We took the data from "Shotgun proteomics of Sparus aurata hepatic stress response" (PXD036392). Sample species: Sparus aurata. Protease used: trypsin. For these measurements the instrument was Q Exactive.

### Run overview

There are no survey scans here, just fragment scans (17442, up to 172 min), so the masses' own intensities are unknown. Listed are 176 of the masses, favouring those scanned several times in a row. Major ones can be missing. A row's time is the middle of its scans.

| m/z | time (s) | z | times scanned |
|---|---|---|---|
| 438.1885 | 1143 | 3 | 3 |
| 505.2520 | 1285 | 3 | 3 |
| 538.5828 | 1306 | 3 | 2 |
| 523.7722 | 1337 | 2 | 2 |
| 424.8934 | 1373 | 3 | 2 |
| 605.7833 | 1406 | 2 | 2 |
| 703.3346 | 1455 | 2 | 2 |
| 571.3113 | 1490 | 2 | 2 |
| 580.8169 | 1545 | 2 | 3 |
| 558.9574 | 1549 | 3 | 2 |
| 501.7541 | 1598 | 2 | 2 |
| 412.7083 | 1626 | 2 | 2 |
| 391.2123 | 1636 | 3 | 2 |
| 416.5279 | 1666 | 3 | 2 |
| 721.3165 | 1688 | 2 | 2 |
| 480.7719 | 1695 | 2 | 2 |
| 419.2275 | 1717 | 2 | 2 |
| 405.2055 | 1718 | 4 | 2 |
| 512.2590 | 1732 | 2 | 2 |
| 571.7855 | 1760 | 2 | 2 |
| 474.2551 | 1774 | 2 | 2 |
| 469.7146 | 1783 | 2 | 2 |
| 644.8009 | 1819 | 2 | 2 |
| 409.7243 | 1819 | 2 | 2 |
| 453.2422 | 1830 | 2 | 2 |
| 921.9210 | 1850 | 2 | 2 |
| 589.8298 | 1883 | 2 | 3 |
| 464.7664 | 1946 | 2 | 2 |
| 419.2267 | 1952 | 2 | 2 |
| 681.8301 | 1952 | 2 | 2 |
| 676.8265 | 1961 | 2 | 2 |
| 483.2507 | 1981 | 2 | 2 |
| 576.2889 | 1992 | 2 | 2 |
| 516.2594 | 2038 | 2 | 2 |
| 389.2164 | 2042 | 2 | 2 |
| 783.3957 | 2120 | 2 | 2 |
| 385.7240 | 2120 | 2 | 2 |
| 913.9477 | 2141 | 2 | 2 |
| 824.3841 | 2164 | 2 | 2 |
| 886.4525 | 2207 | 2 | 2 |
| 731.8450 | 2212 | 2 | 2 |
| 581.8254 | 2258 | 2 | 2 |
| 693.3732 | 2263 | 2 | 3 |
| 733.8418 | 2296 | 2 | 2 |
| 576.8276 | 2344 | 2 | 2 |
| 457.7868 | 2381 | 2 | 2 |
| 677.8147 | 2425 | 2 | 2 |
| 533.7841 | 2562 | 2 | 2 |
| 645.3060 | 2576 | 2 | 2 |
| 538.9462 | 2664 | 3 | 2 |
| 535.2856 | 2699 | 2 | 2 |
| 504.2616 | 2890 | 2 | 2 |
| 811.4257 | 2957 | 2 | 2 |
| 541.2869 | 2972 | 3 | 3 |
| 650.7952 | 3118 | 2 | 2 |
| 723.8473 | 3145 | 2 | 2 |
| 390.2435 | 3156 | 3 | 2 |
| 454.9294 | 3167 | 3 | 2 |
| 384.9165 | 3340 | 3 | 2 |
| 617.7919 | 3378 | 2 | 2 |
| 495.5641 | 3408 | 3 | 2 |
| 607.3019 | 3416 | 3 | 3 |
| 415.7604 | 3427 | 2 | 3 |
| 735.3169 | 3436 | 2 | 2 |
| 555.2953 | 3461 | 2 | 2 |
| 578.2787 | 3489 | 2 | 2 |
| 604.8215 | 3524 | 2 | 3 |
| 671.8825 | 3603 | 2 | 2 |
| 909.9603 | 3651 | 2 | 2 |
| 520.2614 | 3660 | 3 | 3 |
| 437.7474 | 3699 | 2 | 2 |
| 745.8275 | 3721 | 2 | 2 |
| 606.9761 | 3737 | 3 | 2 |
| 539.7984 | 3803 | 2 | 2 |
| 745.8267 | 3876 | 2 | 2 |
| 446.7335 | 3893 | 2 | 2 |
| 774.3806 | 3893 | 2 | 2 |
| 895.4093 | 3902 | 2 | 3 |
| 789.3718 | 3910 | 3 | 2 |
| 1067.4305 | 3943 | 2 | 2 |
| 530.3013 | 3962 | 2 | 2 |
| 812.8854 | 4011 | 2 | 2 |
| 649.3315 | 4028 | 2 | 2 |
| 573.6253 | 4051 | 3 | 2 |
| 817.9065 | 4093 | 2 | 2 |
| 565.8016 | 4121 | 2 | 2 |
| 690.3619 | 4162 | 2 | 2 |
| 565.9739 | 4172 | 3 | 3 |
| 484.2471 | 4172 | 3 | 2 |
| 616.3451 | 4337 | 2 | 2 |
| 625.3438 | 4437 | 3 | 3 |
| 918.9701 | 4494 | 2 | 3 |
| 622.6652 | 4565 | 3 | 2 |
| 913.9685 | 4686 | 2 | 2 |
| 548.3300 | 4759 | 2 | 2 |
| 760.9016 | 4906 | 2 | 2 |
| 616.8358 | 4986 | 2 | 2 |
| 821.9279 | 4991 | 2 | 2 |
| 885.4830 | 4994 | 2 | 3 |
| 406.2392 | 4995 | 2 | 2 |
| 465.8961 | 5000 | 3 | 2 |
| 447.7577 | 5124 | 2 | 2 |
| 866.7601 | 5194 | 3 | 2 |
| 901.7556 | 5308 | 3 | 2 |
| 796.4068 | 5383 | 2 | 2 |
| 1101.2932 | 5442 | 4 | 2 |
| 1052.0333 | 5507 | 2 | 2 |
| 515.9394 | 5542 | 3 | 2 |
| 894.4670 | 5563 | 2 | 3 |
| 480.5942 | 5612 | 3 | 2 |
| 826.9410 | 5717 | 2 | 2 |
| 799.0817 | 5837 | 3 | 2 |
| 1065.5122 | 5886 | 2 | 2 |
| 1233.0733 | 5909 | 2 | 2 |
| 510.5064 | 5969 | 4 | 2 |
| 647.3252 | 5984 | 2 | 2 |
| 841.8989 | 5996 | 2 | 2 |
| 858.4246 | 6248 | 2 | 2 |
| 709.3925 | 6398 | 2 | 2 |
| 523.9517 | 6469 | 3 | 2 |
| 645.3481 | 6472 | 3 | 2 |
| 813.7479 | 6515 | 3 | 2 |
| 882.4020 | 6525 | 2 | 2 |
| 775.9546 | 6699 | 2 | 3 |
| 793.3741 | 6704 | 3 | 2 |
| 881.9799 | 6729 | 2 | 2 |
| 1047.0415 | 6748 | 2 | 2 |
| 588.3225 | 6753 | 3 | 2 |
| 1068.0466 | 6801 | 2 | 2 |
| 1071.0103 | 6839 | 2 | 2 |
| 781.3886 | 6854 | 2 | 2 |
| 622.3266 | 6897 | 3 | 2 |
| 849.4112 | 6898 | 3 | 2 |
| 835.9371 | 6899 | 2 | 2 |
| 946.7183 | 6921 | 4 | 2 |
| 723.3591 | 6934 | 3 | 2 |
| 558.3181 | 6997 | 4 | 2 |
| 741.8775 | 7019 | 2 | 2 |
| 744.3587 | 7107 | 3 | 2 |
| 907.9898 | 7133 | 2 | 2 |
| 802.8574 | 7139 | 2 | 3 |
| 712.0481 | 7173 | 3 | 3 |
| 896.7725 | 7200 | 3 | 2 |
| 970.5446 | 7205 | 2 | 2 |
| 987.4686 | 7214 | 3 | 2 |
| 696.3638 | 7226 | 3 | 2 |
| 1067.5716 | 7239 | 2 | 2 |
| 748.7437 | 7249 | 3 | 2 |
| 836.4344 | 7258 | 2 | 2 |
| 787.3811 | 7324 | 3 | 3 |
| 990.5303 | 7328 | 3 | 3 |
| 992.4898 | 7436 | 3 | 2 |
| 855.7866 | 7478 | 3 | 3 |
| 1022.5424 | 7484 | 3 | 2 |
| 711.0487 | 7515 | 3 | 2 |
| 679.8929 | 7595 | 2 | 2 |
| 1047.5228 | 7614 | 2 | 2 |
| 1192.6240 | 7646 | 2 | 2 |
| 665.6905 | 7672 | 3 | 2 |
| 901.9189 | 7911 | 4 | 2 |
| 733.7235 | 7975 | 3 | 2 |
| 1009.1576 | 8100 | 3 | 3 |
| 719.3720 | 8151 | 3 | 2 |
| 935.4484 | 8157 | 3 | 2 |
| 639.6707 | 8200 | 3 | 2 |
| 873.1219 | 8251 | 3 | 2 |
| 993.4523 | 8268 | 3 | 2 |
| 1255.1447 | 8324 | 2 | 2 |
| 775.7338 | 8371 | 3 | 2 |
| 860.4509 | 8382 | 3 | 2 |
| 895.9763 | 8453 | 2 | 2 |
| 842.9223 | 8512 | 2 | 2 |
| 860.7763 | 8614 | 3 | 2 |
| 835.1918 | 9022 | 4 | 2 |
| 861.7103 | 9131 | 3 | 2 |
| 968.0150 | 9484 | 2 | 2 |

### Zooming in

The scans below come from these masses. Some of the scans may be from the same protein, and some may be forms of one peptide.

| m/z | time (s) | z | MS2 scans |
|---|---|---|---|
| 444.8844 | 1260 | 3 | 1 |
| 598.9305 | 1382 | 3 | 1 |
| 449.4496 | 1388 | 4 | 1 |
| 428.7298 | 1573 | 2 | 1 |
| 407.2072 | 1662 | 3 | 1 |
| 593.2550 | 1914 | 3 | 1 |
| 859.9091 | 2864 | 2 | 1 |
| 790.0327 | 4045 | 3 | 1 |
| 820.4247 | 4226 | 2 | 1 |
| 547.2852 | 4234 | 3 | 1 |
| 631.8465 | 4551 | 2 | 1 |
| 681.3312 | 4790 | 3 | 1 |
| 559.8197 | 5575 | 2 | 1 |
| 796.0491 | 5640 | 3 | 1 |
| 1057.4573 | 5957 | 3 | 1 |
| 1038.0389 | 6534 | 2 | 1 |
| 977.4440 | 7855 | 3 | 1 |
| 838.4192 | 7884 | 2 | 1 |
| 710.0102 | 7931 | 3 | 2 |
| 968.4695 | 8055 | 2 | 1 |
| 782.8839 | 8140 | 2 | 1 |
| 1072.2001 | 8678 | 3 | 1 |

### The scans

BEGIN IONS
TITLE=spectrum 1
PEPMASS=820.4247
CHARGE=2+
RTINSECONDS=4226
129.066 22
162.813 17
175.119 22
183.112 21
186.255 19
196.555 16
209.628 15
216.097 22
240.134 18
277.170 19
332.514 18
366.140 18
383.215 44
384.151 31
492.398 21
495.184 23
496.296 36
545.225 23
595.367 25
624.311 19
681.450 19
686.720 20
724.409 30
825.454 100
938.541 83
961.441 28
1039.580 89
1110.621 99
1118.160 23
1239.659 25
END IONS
Sequences that fit: {"GAGTNEATITEVLAHR": 0.99}
Source protein: Annexin (ANXA4, A0A671WMU2)
Explained peaks: 129.066 b2, 175.119 y1, 216.097 internal-TN, 383.215 y3, 384.151 b5-NH3, 496.296 y4, 595.367 y5, 724.409 y6, 825.454 y7, 938.541 y8, 1039.580 y9, 1110.621 y10, 1239.659 y11

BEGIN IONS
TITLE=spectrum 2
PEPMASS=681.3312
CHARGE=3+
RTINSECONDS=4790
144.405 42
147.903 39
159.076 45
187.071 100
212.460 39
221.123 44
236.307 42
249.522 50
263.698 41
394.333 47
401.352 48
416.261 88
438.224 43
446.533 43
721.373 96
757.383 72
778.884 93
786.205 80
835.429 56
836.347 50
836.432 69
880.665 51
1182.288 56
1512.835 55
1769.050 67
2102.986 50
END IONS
Sequences that fit: {"ADADLDNSVERVPEDLAGR": 0.90}
Source protein: Soluble scavenger receptor cysteine-rich domain-containing protein SSC5D (LOC115573554, A0A671VY82)
Explained peaks: 159.076 a2, 187.071 b2, 416.261 y4, 721.373 y13++, 757.383 y7, 778.884 y14++, 835.429 y15++

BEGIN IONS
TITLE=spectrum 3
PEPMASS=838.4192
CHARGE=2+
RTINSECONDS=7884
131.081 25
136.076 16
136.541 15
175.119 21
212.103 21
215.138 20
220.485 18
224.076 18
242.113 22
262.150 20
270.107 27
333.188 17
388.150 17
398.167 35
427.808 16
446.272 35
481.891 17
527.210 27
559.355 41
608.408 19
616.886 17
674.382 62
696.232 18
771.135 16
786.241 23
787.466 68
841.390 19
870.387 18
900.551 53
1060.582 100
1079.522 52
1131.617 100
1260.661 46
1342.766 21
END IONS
Sequences that fit: {"GAGTEEAC(+57.02)LIDILASR": 0.99}
Source protein: Annexin (ANXA4, A0A671WMU2)
Explained peaks: 175.119 y1, 262.150 y2, 333.188 y3, 398.167 b5-H2O, 446.272 y4, 527.210 b6-H2O, 559.355 y5, 674.382 y6, 787.466 y7, 900.551 y8, 1060.582 y9, 1131.617 y10, 1260.661 y11

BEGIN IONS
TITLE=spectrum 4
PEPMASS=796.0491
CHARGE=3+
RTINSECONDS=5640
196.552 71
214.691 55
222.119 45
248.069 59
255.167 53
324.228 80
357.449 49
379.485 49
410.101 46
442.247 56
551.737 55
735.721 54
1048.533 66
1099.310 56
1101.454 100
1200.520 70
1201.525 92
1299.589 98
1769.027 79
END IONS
Sequences that fit: {"C(+57.02)SAGTSSPLLLVVDDTNHTQDR": 0.60}
Source protein: 2',3'-cyclic-nucleotide 3'-phosphodiesterase (cnp, A0A671XM69), if the peptide is right
Explained peaks: 248.069 b2, 324.228 internal-PLL, 1101.454 y9, 1200.520 y10, 1201.525 y10 isotope, 1299.589 y11

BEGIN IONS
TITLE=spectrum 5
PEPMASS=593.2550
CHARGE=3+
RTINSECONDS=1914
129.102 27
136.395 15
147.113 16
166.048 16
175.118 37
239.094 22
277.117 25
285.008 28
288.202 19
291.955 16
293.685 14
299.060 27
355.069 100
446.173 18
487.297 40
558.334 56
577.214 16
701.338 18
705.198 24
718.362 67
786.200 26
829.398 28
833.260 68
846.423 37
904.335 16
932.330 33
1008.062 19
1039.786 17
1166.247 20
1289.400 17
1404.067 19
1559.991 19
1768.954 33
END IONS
Sequences that fit: {"C(+39.99)GHDHDAGVQC(+57.02)AAQIR": 0.65}
Source protein: Soluble scavenger receptor cysteine-rich domain-containing protein SSC5D (LOC115573554, A0A671VY82), if the peptide is right
Explained peaks: 175.118 y1, 288.202 y2, 487.297 y4, 558.334 y5, 701.338 y6-NH3, 705.198 b6, 718.362 y6, 829.398 y7-NH3, 833.260 b8, 846.423 y7, 904.335 a9, 932.330 b9

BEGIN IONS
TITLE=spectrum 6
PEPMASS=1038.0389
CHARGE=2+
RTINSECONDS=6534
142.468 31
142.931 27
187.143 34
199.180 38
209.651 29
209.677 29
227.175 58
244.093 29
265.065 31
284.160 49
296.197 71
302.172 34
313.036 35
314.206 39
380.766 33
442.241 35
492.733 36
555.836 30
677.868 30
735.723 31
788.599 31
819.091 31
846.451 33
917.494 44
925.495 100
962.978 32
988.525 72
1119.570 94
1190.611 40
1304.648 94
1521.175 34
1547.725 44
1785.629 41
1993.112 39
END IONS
Sequences that fit: {"LLSLTNENAMAANEELTIK": 0.99}
Source protein: Endoplasmin (HSP90B1, A0A671XH81)
Explained peaks: 199.180 a2, 227.175 b2, 244.093 internal-NE, 284.160 internal-SLT-H2O, 296.197 b3-H2O, 302.172 internal-SLT, 314.206 b3, 846.451 y7, 917.494 y8, 988.525 y9, 1119.570 y10, 1190.611 y11, 1304.648 y12, 1547.725 y14

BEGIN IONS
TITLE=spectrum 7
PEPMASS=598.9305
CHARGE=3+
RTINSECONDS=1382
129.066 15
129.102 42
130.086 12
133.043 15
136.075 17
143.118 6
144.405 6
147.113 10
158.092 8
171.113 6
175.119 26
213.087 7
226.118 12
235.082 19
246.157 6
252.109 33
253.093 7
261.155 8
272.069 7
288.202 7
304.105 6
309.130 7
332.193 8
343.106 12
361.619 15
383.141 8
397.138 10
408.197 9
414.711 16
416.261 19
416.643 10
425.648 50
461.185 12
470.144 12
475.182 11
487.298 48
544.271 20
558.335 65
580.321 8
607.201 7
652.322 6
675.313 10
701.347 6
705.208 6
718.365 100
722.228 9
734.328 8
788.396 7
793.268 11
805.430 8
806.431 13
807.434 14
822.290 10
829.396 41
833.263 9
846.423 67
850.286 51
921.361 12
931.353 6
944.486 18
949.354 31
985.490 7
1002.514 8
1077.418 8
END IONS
Sequences that fit: {"C(+57.02)GHDHDAGVQC(+57.02)AAQIR": 0.99}
Source protein: Soluble scavenger receptor cysteine-rich domain-containing protein SSC5D (LOC115573554, A0A671VY82)
Explained peaks: 129.066 internal-AG, 133.043 a1, 158.092 y1-NH3, 175.119 y1, 253.093 internal-HD, 288.202 y2, 304.105 b5++, 361.619 b6++, 397.138 b7++, 416.261 y3, 416.643 b8-H2O++, 425.648 b8++, 470.144 b4, 475.182 b9++, 487.298 y4, 558.335 y5, 607.201 b5, 718.365 y6, 722.228 b6, 793.268 b7, 822.290 a8, 829.396 y7-NH3, 846.423 y7, 850.286 b8, 921.361 a9, 931.353 b9-H2O, 949.354 b9, 985.490 y9-NH3, 1002.514 y9, 1077.418 b10

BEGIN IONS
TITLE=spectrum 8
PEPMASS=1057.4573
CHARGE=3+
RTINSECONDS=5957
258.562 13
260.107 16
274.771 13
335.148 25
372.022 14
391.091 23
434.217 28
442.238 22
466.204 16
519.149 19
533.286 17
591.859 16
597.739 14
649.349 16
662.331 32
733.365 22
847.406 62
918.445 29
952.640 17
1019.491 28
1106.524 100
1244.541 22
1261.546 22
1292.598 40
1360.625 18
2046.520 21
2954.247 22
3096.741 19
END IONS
Sequences that fit: {"VEVYHSDSWGTVC(+57.02)DDQWSTANAEVVC(+57.02)R": 0.90}
Source protein: Soluble scavenger receptor cysteine-rich domain-containing protein SSC5D (LOC115573554, A0A671VY82)
Explained peaks: 260.107 internal-VC(+57.02), 335.148 y2, 391.091 internal-C(+57.02)DD, 434.217 y3, 519.149 internal-C(+57.02)DDQ, 533.286 y4, 662.331 y5, 733.365 y6, 847.406 y7, 918.445 y8, 1019.491 y9, 1106.524 y10, 1261.546 b11, 1292.598 y11, 1360.625 b12

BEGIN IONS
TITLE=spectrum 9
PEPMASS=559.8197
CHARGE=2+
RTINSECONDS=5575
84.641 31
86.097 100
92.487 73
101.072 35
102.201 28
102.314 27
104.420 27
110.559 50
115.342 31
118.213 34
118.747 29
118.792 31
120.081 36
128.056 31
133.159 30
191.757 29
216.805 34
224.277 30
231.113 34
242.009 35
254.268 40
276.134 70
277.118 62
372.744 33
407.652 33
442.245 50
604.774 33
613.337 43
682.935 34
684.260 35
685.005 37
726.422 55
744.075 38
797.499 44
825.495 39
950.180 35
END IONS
Sequences that fit: {"RGLGAGTLVQF": 0.80}
Source protein: Soluble scavenger receptor cysteine-rich domain-containing protein SSC5D (LOC115573554, A0A671VY82), if the peptide is right
Explained peaks: 86.097 imm L/I, 101.072 imm Q, 120.081 imm F, 276.134 y2-H2O, 277.118 y2-NH3, 613.337 b7, 726.422 b8, 797.499 a9, 825.495 b9

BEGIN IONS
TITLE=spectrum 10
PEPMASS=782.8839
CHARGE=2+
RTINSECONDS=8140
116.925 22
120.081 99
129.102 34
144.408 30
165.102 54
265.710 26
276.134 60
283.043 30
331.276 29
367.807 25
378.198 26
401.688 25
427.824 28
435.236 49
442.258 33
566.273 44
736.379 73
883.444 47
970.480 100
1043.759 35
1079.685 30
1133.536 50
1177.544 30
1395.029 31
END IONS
Sequences that fit: {"GVFQYSFGLMPYR": 0.99}
Source protein: Acyltransferase (mogat3a, A0A671UJE7)
Explained peaks: 120.081 imm F, 129.102 a2, 276.134 internal-FQ, 435.236 y3, 566.273 y4, 736.379 y6, 883.444 y7, 970.480 y8, 1133.536 y9

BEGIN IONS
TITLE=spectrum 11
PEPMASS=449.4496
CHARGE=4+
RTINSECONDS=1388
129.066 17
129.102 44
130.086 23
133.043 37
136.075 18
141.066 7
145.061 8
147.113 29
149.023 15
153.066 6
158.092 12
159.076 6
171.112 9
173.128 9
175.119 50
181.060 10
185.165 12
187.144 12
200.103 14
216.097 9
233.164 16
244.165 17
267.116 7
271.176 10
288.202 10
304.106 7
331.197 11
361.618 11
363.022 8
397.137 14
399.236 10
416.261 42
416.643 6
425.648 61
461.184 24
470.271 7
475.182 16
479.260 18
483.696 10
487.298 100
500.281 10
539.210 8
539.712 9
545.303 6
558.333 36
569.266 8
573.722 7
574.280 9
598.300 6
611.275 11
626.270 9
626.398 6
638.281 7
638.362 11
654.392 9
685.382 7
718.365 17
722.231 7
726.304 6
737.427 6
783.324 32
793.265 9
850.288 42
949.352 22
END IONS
Same neutral mass as scan 7, in a different charge state and at about the same time. The peaks in common include scan 7's b9, b9++, y1, y2, y3, y4, y5 and y6.
Sequences that fit: {"C(+57.02)GHDHDAGVQC(+57.02)AAQIR": 0.99}
Source protein: Soluble scavenger receptor cysteine-rich domain-containing protein SSC5D (LOC115573554, A0A671VY82)
Explained peaks: 129.066 internal-AG, 133.043 a1, 158.092 y1-NH3, 175.119 y1, 200.103 internal-AQ, 271.176 y2-NH3, 288.202 y2, 304.106 b5++, 361.618 b6++, 397.137 b7++, 399.236 y3-NH3, 416.261 y3, 416.643 b8-H2O++, 425.648 b8++, 470.271 y4-NH3, 475.182 b9++, 487.298 y4, 539.210 b10++, 539.712 b10++ isotope, 558.333 y5, 718.365 y6, 722.231 b6, 793.265 b7, 850.288 b8, 949.352 b9

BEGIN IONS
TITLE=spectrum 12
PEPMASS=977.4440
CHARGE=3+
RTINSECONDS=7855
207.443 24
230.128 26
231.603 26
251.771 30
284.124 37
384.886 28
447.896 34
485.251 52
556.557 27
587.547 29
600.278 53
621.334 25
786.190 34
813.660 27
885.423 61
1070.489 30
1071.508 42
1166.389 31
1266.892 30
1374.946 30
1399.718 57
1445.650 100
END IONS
Sequences that fit: {"AWGQTAGPASQQTSNPDYNAWVDFYR": 0.60}
Source protein: Far upstream element (FUSE) binding protein 3 (FUBP3, A0A671YSK0), if the peptide is right
Explained peaks: 230.128 a2, 485.251 y3, 600.278 y4, 885.423 y6, 1445.650 y11

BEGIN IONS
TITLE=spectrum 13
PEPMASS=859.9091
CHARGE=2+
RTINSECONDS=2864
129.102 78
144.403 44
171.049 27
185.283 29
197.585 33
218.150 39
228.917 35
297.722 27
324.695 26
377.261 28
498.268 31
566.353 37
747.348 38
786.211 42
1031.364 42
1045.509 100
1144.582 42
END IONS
Sequences that fit: {"DESDKVDEAQAVVDAK": 0.60}
Source protein: a variant or close relative of Annexin (ANXA4, A0A671WMU2), if the peptide is right
Explained peaks: 129.102 y1-H2O, 218.150 y2, 1045.509 y10, 1144.582 y11

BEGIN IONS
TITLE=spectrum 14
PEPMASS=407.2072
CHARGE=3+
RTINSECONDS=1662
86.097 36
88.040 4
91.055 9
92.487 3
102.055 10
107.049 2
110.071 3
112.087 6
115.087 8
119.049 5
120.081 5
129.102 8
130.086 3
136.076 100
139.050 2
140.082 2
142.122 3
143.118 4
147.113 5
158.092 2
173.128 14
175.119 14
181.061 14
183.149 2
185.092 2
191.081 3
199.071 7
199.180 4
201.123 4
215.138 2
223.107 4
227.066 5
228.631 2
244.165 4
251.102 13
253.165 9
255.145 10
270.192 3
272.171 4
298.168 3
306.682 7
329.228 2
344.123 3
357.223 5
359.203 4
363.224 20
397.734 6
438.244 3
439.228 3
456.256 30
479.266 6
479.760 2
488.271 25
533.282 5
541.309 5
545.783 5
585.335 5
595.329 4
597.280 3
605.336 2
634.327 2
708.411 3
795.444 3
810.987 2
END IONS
Sequences that fit: {"EDYSLRPSPR": 0.99}
Source protein: Sulfotransferase (LOC115575714, A0A671Z0V4)
Explained peaks: 86.097 imm L/I, 88.040 imm D, 102.055 a1, 112.087 imm R-NH3, 136.076 imm Y, 158.092 y1-NH3, 173.128 internal-SL-CO, 175.119 y1, 185.092 internal-PS, 201.123 internal-SL, 223.107 internal-YS-CO, 227.066 b2-H2O, 228.631 y4++, 251.102 internal-YS, 255.145 y2-NH3, 270.192 internal-LR, 272.171 y2, 298.168 y5-NH3++, 306.682 y5++, 357.223 internal-SLR, 359.203 y3, 363.224 y6++, 397.734 y7-H2O++, 438.244 y4-H2O, 439.228 y4-NH3, 456.256 y4, 479.266 y8-H2O++, 479.760 y8-NH3++, 488.271 y8++, 545.783 y9++, 595.329 y5-NH3, 708.411 y6-NH3, 795.444 y7-NH3

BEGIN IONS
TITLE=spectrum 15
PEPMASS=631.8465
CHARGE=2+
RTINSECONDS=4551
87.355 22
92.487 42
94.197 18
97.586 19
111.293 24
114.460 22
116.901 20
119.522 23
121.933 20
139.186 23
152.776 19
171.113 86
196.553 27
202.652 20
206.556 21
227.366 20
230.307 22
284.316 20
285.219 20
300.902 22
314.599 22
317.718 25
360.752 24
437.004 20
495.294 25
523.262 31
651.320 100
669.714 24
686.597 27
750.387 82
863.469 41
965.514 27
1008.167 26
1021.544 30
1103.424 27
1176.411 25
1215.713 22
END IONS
Sequences that fit: {"LGAGTLVQFSNR": 0.99}
Source protein: Soluble scavenger receptor cysteine-rich domain-containing protein SSC5D (LOC115573554, A0A671VY82)
Explained peaks: 171.113 b2, 495.294 b6-H2O, 523.262 y4, 651.320 y5, 750.387 y6, 863.469 y7, 1021.544 y9

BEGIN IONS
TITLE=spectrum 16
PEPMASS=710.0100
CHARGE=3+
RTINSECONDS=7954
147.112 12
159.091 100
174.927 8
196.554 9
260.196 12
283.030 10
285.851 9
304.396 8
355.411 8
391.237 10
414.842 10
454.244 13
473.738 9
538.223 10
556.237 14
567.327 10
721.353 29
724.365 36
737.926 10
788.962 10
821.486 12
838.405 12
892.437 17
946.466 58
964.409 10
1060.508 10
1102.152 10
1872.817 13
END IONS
Sequences that fit: unassigned

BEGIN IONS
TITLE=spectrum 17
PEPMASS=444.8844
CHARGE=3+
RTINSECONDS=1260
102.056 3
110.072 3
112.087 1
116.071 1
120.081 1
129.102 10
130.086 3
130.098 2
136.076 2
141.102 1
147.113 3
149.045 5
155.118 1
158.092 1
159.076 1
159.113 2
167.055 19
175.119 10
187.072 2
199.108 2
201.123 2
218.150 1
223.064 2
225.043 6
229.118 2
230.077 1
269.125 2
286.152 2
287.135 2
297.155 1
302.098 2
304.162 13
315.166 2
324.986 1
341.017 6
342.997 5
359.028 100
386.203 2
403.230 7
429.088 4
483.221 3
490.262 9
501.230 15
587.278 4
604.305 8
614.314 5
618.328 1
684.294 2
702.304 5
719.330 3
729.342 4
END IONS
Sequences that fit: {"KADADLDNSVER": 0.99}
Source protein: Soluble scavenger receptor cysteine-rich domain-containing protein SSC5D (LOC115573554, A0A671VY82)
Explained peaks: 102.056 imm E, 112.087 imm R-NH3, 158.092 y1-NH3, 175.119 y1, 286.152 y2-H2O, 287.135 y2-NH3, 297.155 b3-H2O, 302.098 internal-DAD, 304.162 y2, 315.166 b3, 386.203 b4, 403.230 y3, 483.221 b5-H2O, 490.262 y4, 501.230 b5, 587.278 y5-NH3, 604.305 y5, 614.314 b6, 702.304 y6-NH3, 719.330 y6, 729.342 b7

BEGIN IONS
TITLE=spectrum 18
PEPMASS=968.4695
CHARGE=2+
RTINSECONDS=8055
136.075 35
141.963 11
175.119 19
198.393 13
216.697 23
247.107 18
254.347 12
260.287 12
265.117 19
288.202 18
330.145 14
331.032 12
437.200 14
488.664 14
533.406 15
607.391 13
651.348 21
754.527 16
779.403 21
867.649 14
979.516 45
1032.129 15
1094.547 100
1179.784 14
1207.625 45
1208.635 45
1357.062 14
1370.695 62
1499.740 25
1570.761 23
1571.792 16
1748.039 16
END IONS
Sequences that fit: {"YTTAEYIDSLQSFEIR": 0.99}
Source protein: Sulfotransferase (LOC115575714, A0A671Z0V4)
Explained peaks: 136.075 imm Y, 175.119 y1, 247.107 b2-H2O, 265.117 b2, 288.202 y2, 437.200 b4, 651.348 y5, 779.403 y6, 979.516 y8, 1094.547 y9, 1207.625 y10, 1208.635 y10 isotope, 1370.695 y11, 1499.740 y12, 1570.761 y13

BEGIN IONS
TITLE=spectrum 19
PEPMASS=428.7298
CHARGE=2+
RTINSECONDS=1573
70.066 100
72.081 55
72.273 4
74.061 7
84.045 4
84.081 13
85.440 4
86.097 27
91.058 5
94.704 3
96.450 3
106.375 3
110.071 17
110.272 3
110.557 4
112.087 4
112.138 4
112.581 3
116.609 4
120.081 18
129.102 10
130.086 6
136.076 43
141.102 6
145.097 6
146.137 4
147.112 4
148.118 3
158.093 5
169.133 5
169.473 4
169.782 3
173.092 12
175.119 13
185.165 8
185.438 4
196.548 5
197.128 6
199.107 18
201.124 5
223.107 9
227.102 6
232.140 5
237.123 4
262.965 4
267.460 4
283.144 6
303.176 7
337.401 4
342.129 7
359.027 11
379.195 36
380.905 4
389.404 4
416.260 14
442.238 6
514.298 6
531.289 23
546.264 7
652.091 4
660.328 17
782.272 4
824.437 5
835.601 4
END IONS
Sequences that fit: {"VPEDLAGR": 0.99}
Source protein: Soluble scavenger receptor cysteine-rich domain-containing protein SSC5D (LOC115573554, A0A671VY82)
Explained peaks: 70.066 imm P, 72.081 imm V, 84.045 imm E-H2O, 86.097 imm L/I, 112.087 imm R-NH3, 158.093 y1-NH3, 169.133 a2, 175.119 y1, 197.128 b2, 199.107 internal-PE-CO, 227.102 internal-PE, 232.140 y2, 303.176 y3, 342.129 internal-PED, 379.195 y7++, 416.260 y4, 531.289 y5, 660.328 y6

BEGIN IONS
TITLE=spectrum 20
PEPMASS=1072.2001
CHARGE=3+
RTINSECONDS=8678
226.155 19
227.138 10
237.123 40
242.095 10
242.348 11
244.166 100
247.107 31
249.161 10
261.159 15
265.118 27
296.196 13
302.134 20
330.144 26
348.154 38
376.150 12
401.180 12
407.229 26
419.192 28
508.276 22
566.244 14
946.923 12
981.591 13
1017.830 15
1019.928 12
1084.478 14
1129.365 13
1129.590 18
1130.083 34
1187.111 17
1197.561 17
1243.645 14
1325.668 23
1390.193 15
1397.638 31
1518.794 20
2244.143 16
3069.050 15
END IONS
Sequences that fit: {"YTTAEYIDSLQSFEIRDSDIFLVTYPK": 0.90}
Source protein: Sulfotransferase (LOC115575714, A0A671Z0V4)
Explained peaks: 226.155 y2-H2O, 227.138 y2-NH3, 237.123 a2, 244.166 y2, 247.107 b2-H2O, 261.159 internal-IF, 265.118 b2, 302.134 internal-TAE, 348.154 b3-H2O, 407.229 y3, 419.192 b4-H2O, 508.276 y4, 566.244 b5, 1129.590 y19++, 1130.083 y19++ isotope, 1187.111 y20++, 1243.645 y21++

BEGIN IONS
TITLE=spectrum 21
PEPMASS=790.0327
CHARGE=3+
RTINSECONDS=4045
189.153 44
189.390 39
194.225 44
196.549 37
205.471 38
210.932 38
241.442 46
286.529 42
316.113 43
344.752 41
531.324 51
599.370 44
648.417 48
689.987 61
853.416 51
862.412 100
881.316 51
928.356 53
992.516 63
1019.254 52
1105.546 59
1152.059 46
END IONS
Sequences that fit: {"ADEESLPEQTYKDESDAATLR": 0.60}
Source protein: Alpha-adducin (ADD1, A0A671VZS4), if the peptide is right
Explained peaks: 316.113 b3, 531.324 y5, 853.416 y15-H2O++, 862.412 y8, 1105.546 y10

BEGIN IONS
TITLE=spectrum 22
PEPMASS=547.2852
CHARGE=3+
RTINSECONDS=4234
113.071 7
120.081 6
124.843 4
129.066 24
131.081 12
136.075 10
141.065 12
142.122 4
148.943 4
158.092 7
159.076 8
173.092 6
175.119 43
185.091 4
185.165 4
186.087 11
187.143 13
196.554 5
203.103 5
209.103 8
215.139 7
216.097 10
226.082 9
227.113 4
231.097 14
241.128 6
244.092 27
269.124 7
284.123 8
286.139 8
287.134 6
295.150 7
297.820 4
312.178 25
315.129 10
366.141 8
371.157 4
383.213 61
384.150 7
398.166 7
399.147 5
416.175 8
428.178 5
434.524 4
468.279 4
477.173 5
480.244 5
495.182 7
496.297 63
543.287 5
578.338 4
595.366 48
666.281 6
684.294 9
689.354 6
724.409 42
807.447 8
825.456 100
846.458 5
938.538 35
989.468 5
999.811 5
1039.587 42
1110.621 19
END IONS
The same neutral mass as scan 1, in a different charge state and at about the same time. The peaks in common include that scan's y3, y4, y5, y6, y7, y8, y9 and y10.
Sequences that fit: {"GAGTNEATITEVLAHR": 0.99}
Source protein: Annexin (ANXA4, A0A671WMU2)
Explained peaks: 129.066 b2, 131.081 internal-GT-CO, 141.065 internal-GT-H2O, 158.092 a3, 159.076 internal-GT, 173.092 internal-AT, 175.119 y1, 186.087 b3, 187.143 internal-TI-CO, 203.103 internal-TE-CO, 209.103 internal-AH, 215.139 internal-TI, 216.097 internal-TN, 226.082 internal-NE-H2O, 231.097 internal-TE, 244.092 internal-NE, 269.124 b4-H2O, 287.134 b4, 295.150 y2-NH3, 312.178 y2, 315.129 internal-NEA, 383.213 y3, 384.150 b5-NH3, 416.175 internal-TNEA, 496.297 y4, 578.338 y5-NH3, 595.366 y5, 684.294 b8-H2O, 724.409 y6, 807.447 y7-H2O, 825.456 y7, 938.538 y8, 1039.587 y9, 1110.621 y10

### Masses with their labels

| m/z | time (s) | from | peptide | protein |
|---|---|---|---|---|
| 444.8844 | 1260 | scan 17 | KADADLDNSVER | Soluble scavenger receptor cysteine-rich domain-containing protein SSC5D (A0A671VY82) |
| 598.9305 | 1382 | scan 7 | C(+57.02)GHDHDAGVQC(+57.02)AAQIR | Soluble scavenger receptor cysteine-rich domain-containing protein SSC5D (A0A671VY82) |
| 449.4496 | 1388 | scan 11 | C(+57.02)GHDHDAGVQC(+57.02)AAQIR | Soluble scavenger receptor cysteine-rich domain-containing protein SSC5D (A0A671VY82) |
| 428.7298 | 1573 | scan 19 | VPEDLAGR | Soluble scavenger receptor cysteine-rich domain-containing protein SSC5D (A0A671VY82) |
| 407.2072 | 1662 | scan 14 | EDYSLRPSPR | Sulfotransferase (A0A671Z0V4) |
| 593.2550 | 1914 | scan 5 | C(+39.99)GHDHDAGVQC(+57.02)AAQIR (uncertain) | Soluble scavenger receptor cysteine-rich domain-containing protein SSC5D (A0A671VY82), if the peptide is right |
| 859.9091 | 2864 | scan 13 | DESDKVDEAQAVVDAK (uncertain) | a variant or close relative of ANXA4, if the peptide is right |
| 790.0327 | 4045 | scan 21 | ADEESLPEQTYKDESDAATLR (uncertain) | ADD1, if the peptide is right |
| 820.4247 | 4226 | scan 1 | GAGTNEATITEVLAHR | ANXA4 |
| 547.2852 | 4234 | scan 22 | GAGTNEATITEVLAHR | ANXA4 |
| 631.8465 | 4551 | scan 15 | LGAGTLVQFSNR | Soluble scavenger receptor cysteine-rich domain-containing protein SSC5D (A0A671VY82) |
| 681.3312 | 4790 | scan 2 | ADADLDNSVERVPEDLAGR | Soluble scavenger receptor cysteine-rich domain-containing protein SSC5D (A0A671VY82) |
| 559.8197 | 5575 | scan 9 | RGLGAGTLVQF (uncertain) | Soluble scavenger receptor cysteine-rich domain-containing protein SSC5D (A0A671VY82), if the peptide is right |
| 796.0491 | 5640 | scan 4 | C(+57.02)SAGTSSPLLLVVDDTNHTQDR (uncertain) | cnp, if the peptide is right |
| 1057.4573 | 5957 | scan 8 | VEVYHSDSWGTVC(+57.02)DDQWSTANAEVVC(+57.02)R | Soluble scavenger receptor cysteine-rich domain-containing protein SSC5D (A0A671VY82) |
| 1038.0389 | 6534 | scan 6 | LLSLTNENAMAANEELTIK | HSP90B1 |
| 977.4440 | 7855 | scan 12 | AWGQTAGPASQQTSNPDYNAWVDFYR (uncertain) | FUBP3, if the peptide is right |
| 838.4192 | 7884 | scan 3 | GAGTEEAC(+57.02)LIDILASR | ANXA4 |
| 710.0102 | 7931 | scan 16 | unknown | - |
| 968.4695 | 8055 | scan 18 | YTTAEYIDSLQSFEIR | Sulfotransferase (A0A671Z0V4) |
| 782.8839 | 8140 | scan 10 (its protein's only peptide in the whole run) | GVFQYSFGLMPYR | mogat3a (rests on one peptide) |
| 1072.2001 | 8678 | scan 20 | YTTAEYIDSLQSFEIRDSDIFLVTYPK | Sulfotransferase (A0A671Z0V4) |

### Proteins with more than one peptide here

- Scans 1, 3 and 22: 2 peptides of Annexin (ANXA4, A0A671WMU2). These scans cover residues 51-66 and 123-138 of its 336 residues. Scan 13 may belong here too.
- Scans 2, 7, 8, 11, 15, 17 and 19: 6 peptides of Soluble scavenger receptor cysteine-rich domain-containing protein SSC5D (LOC115573554, A0A671VY82). These scans cover residues 43-69, 832-847, 1190-1201 and 1240-1259 of its 1270 residues. Scans 5 and 9 may belong here too.
- Scans 14, 18 and 20: 3 peptides of Sulfotransferase (LOC115575714, A0A671Z0V4). These scans cover residues 36-62 and 102-111 of its 299 residues.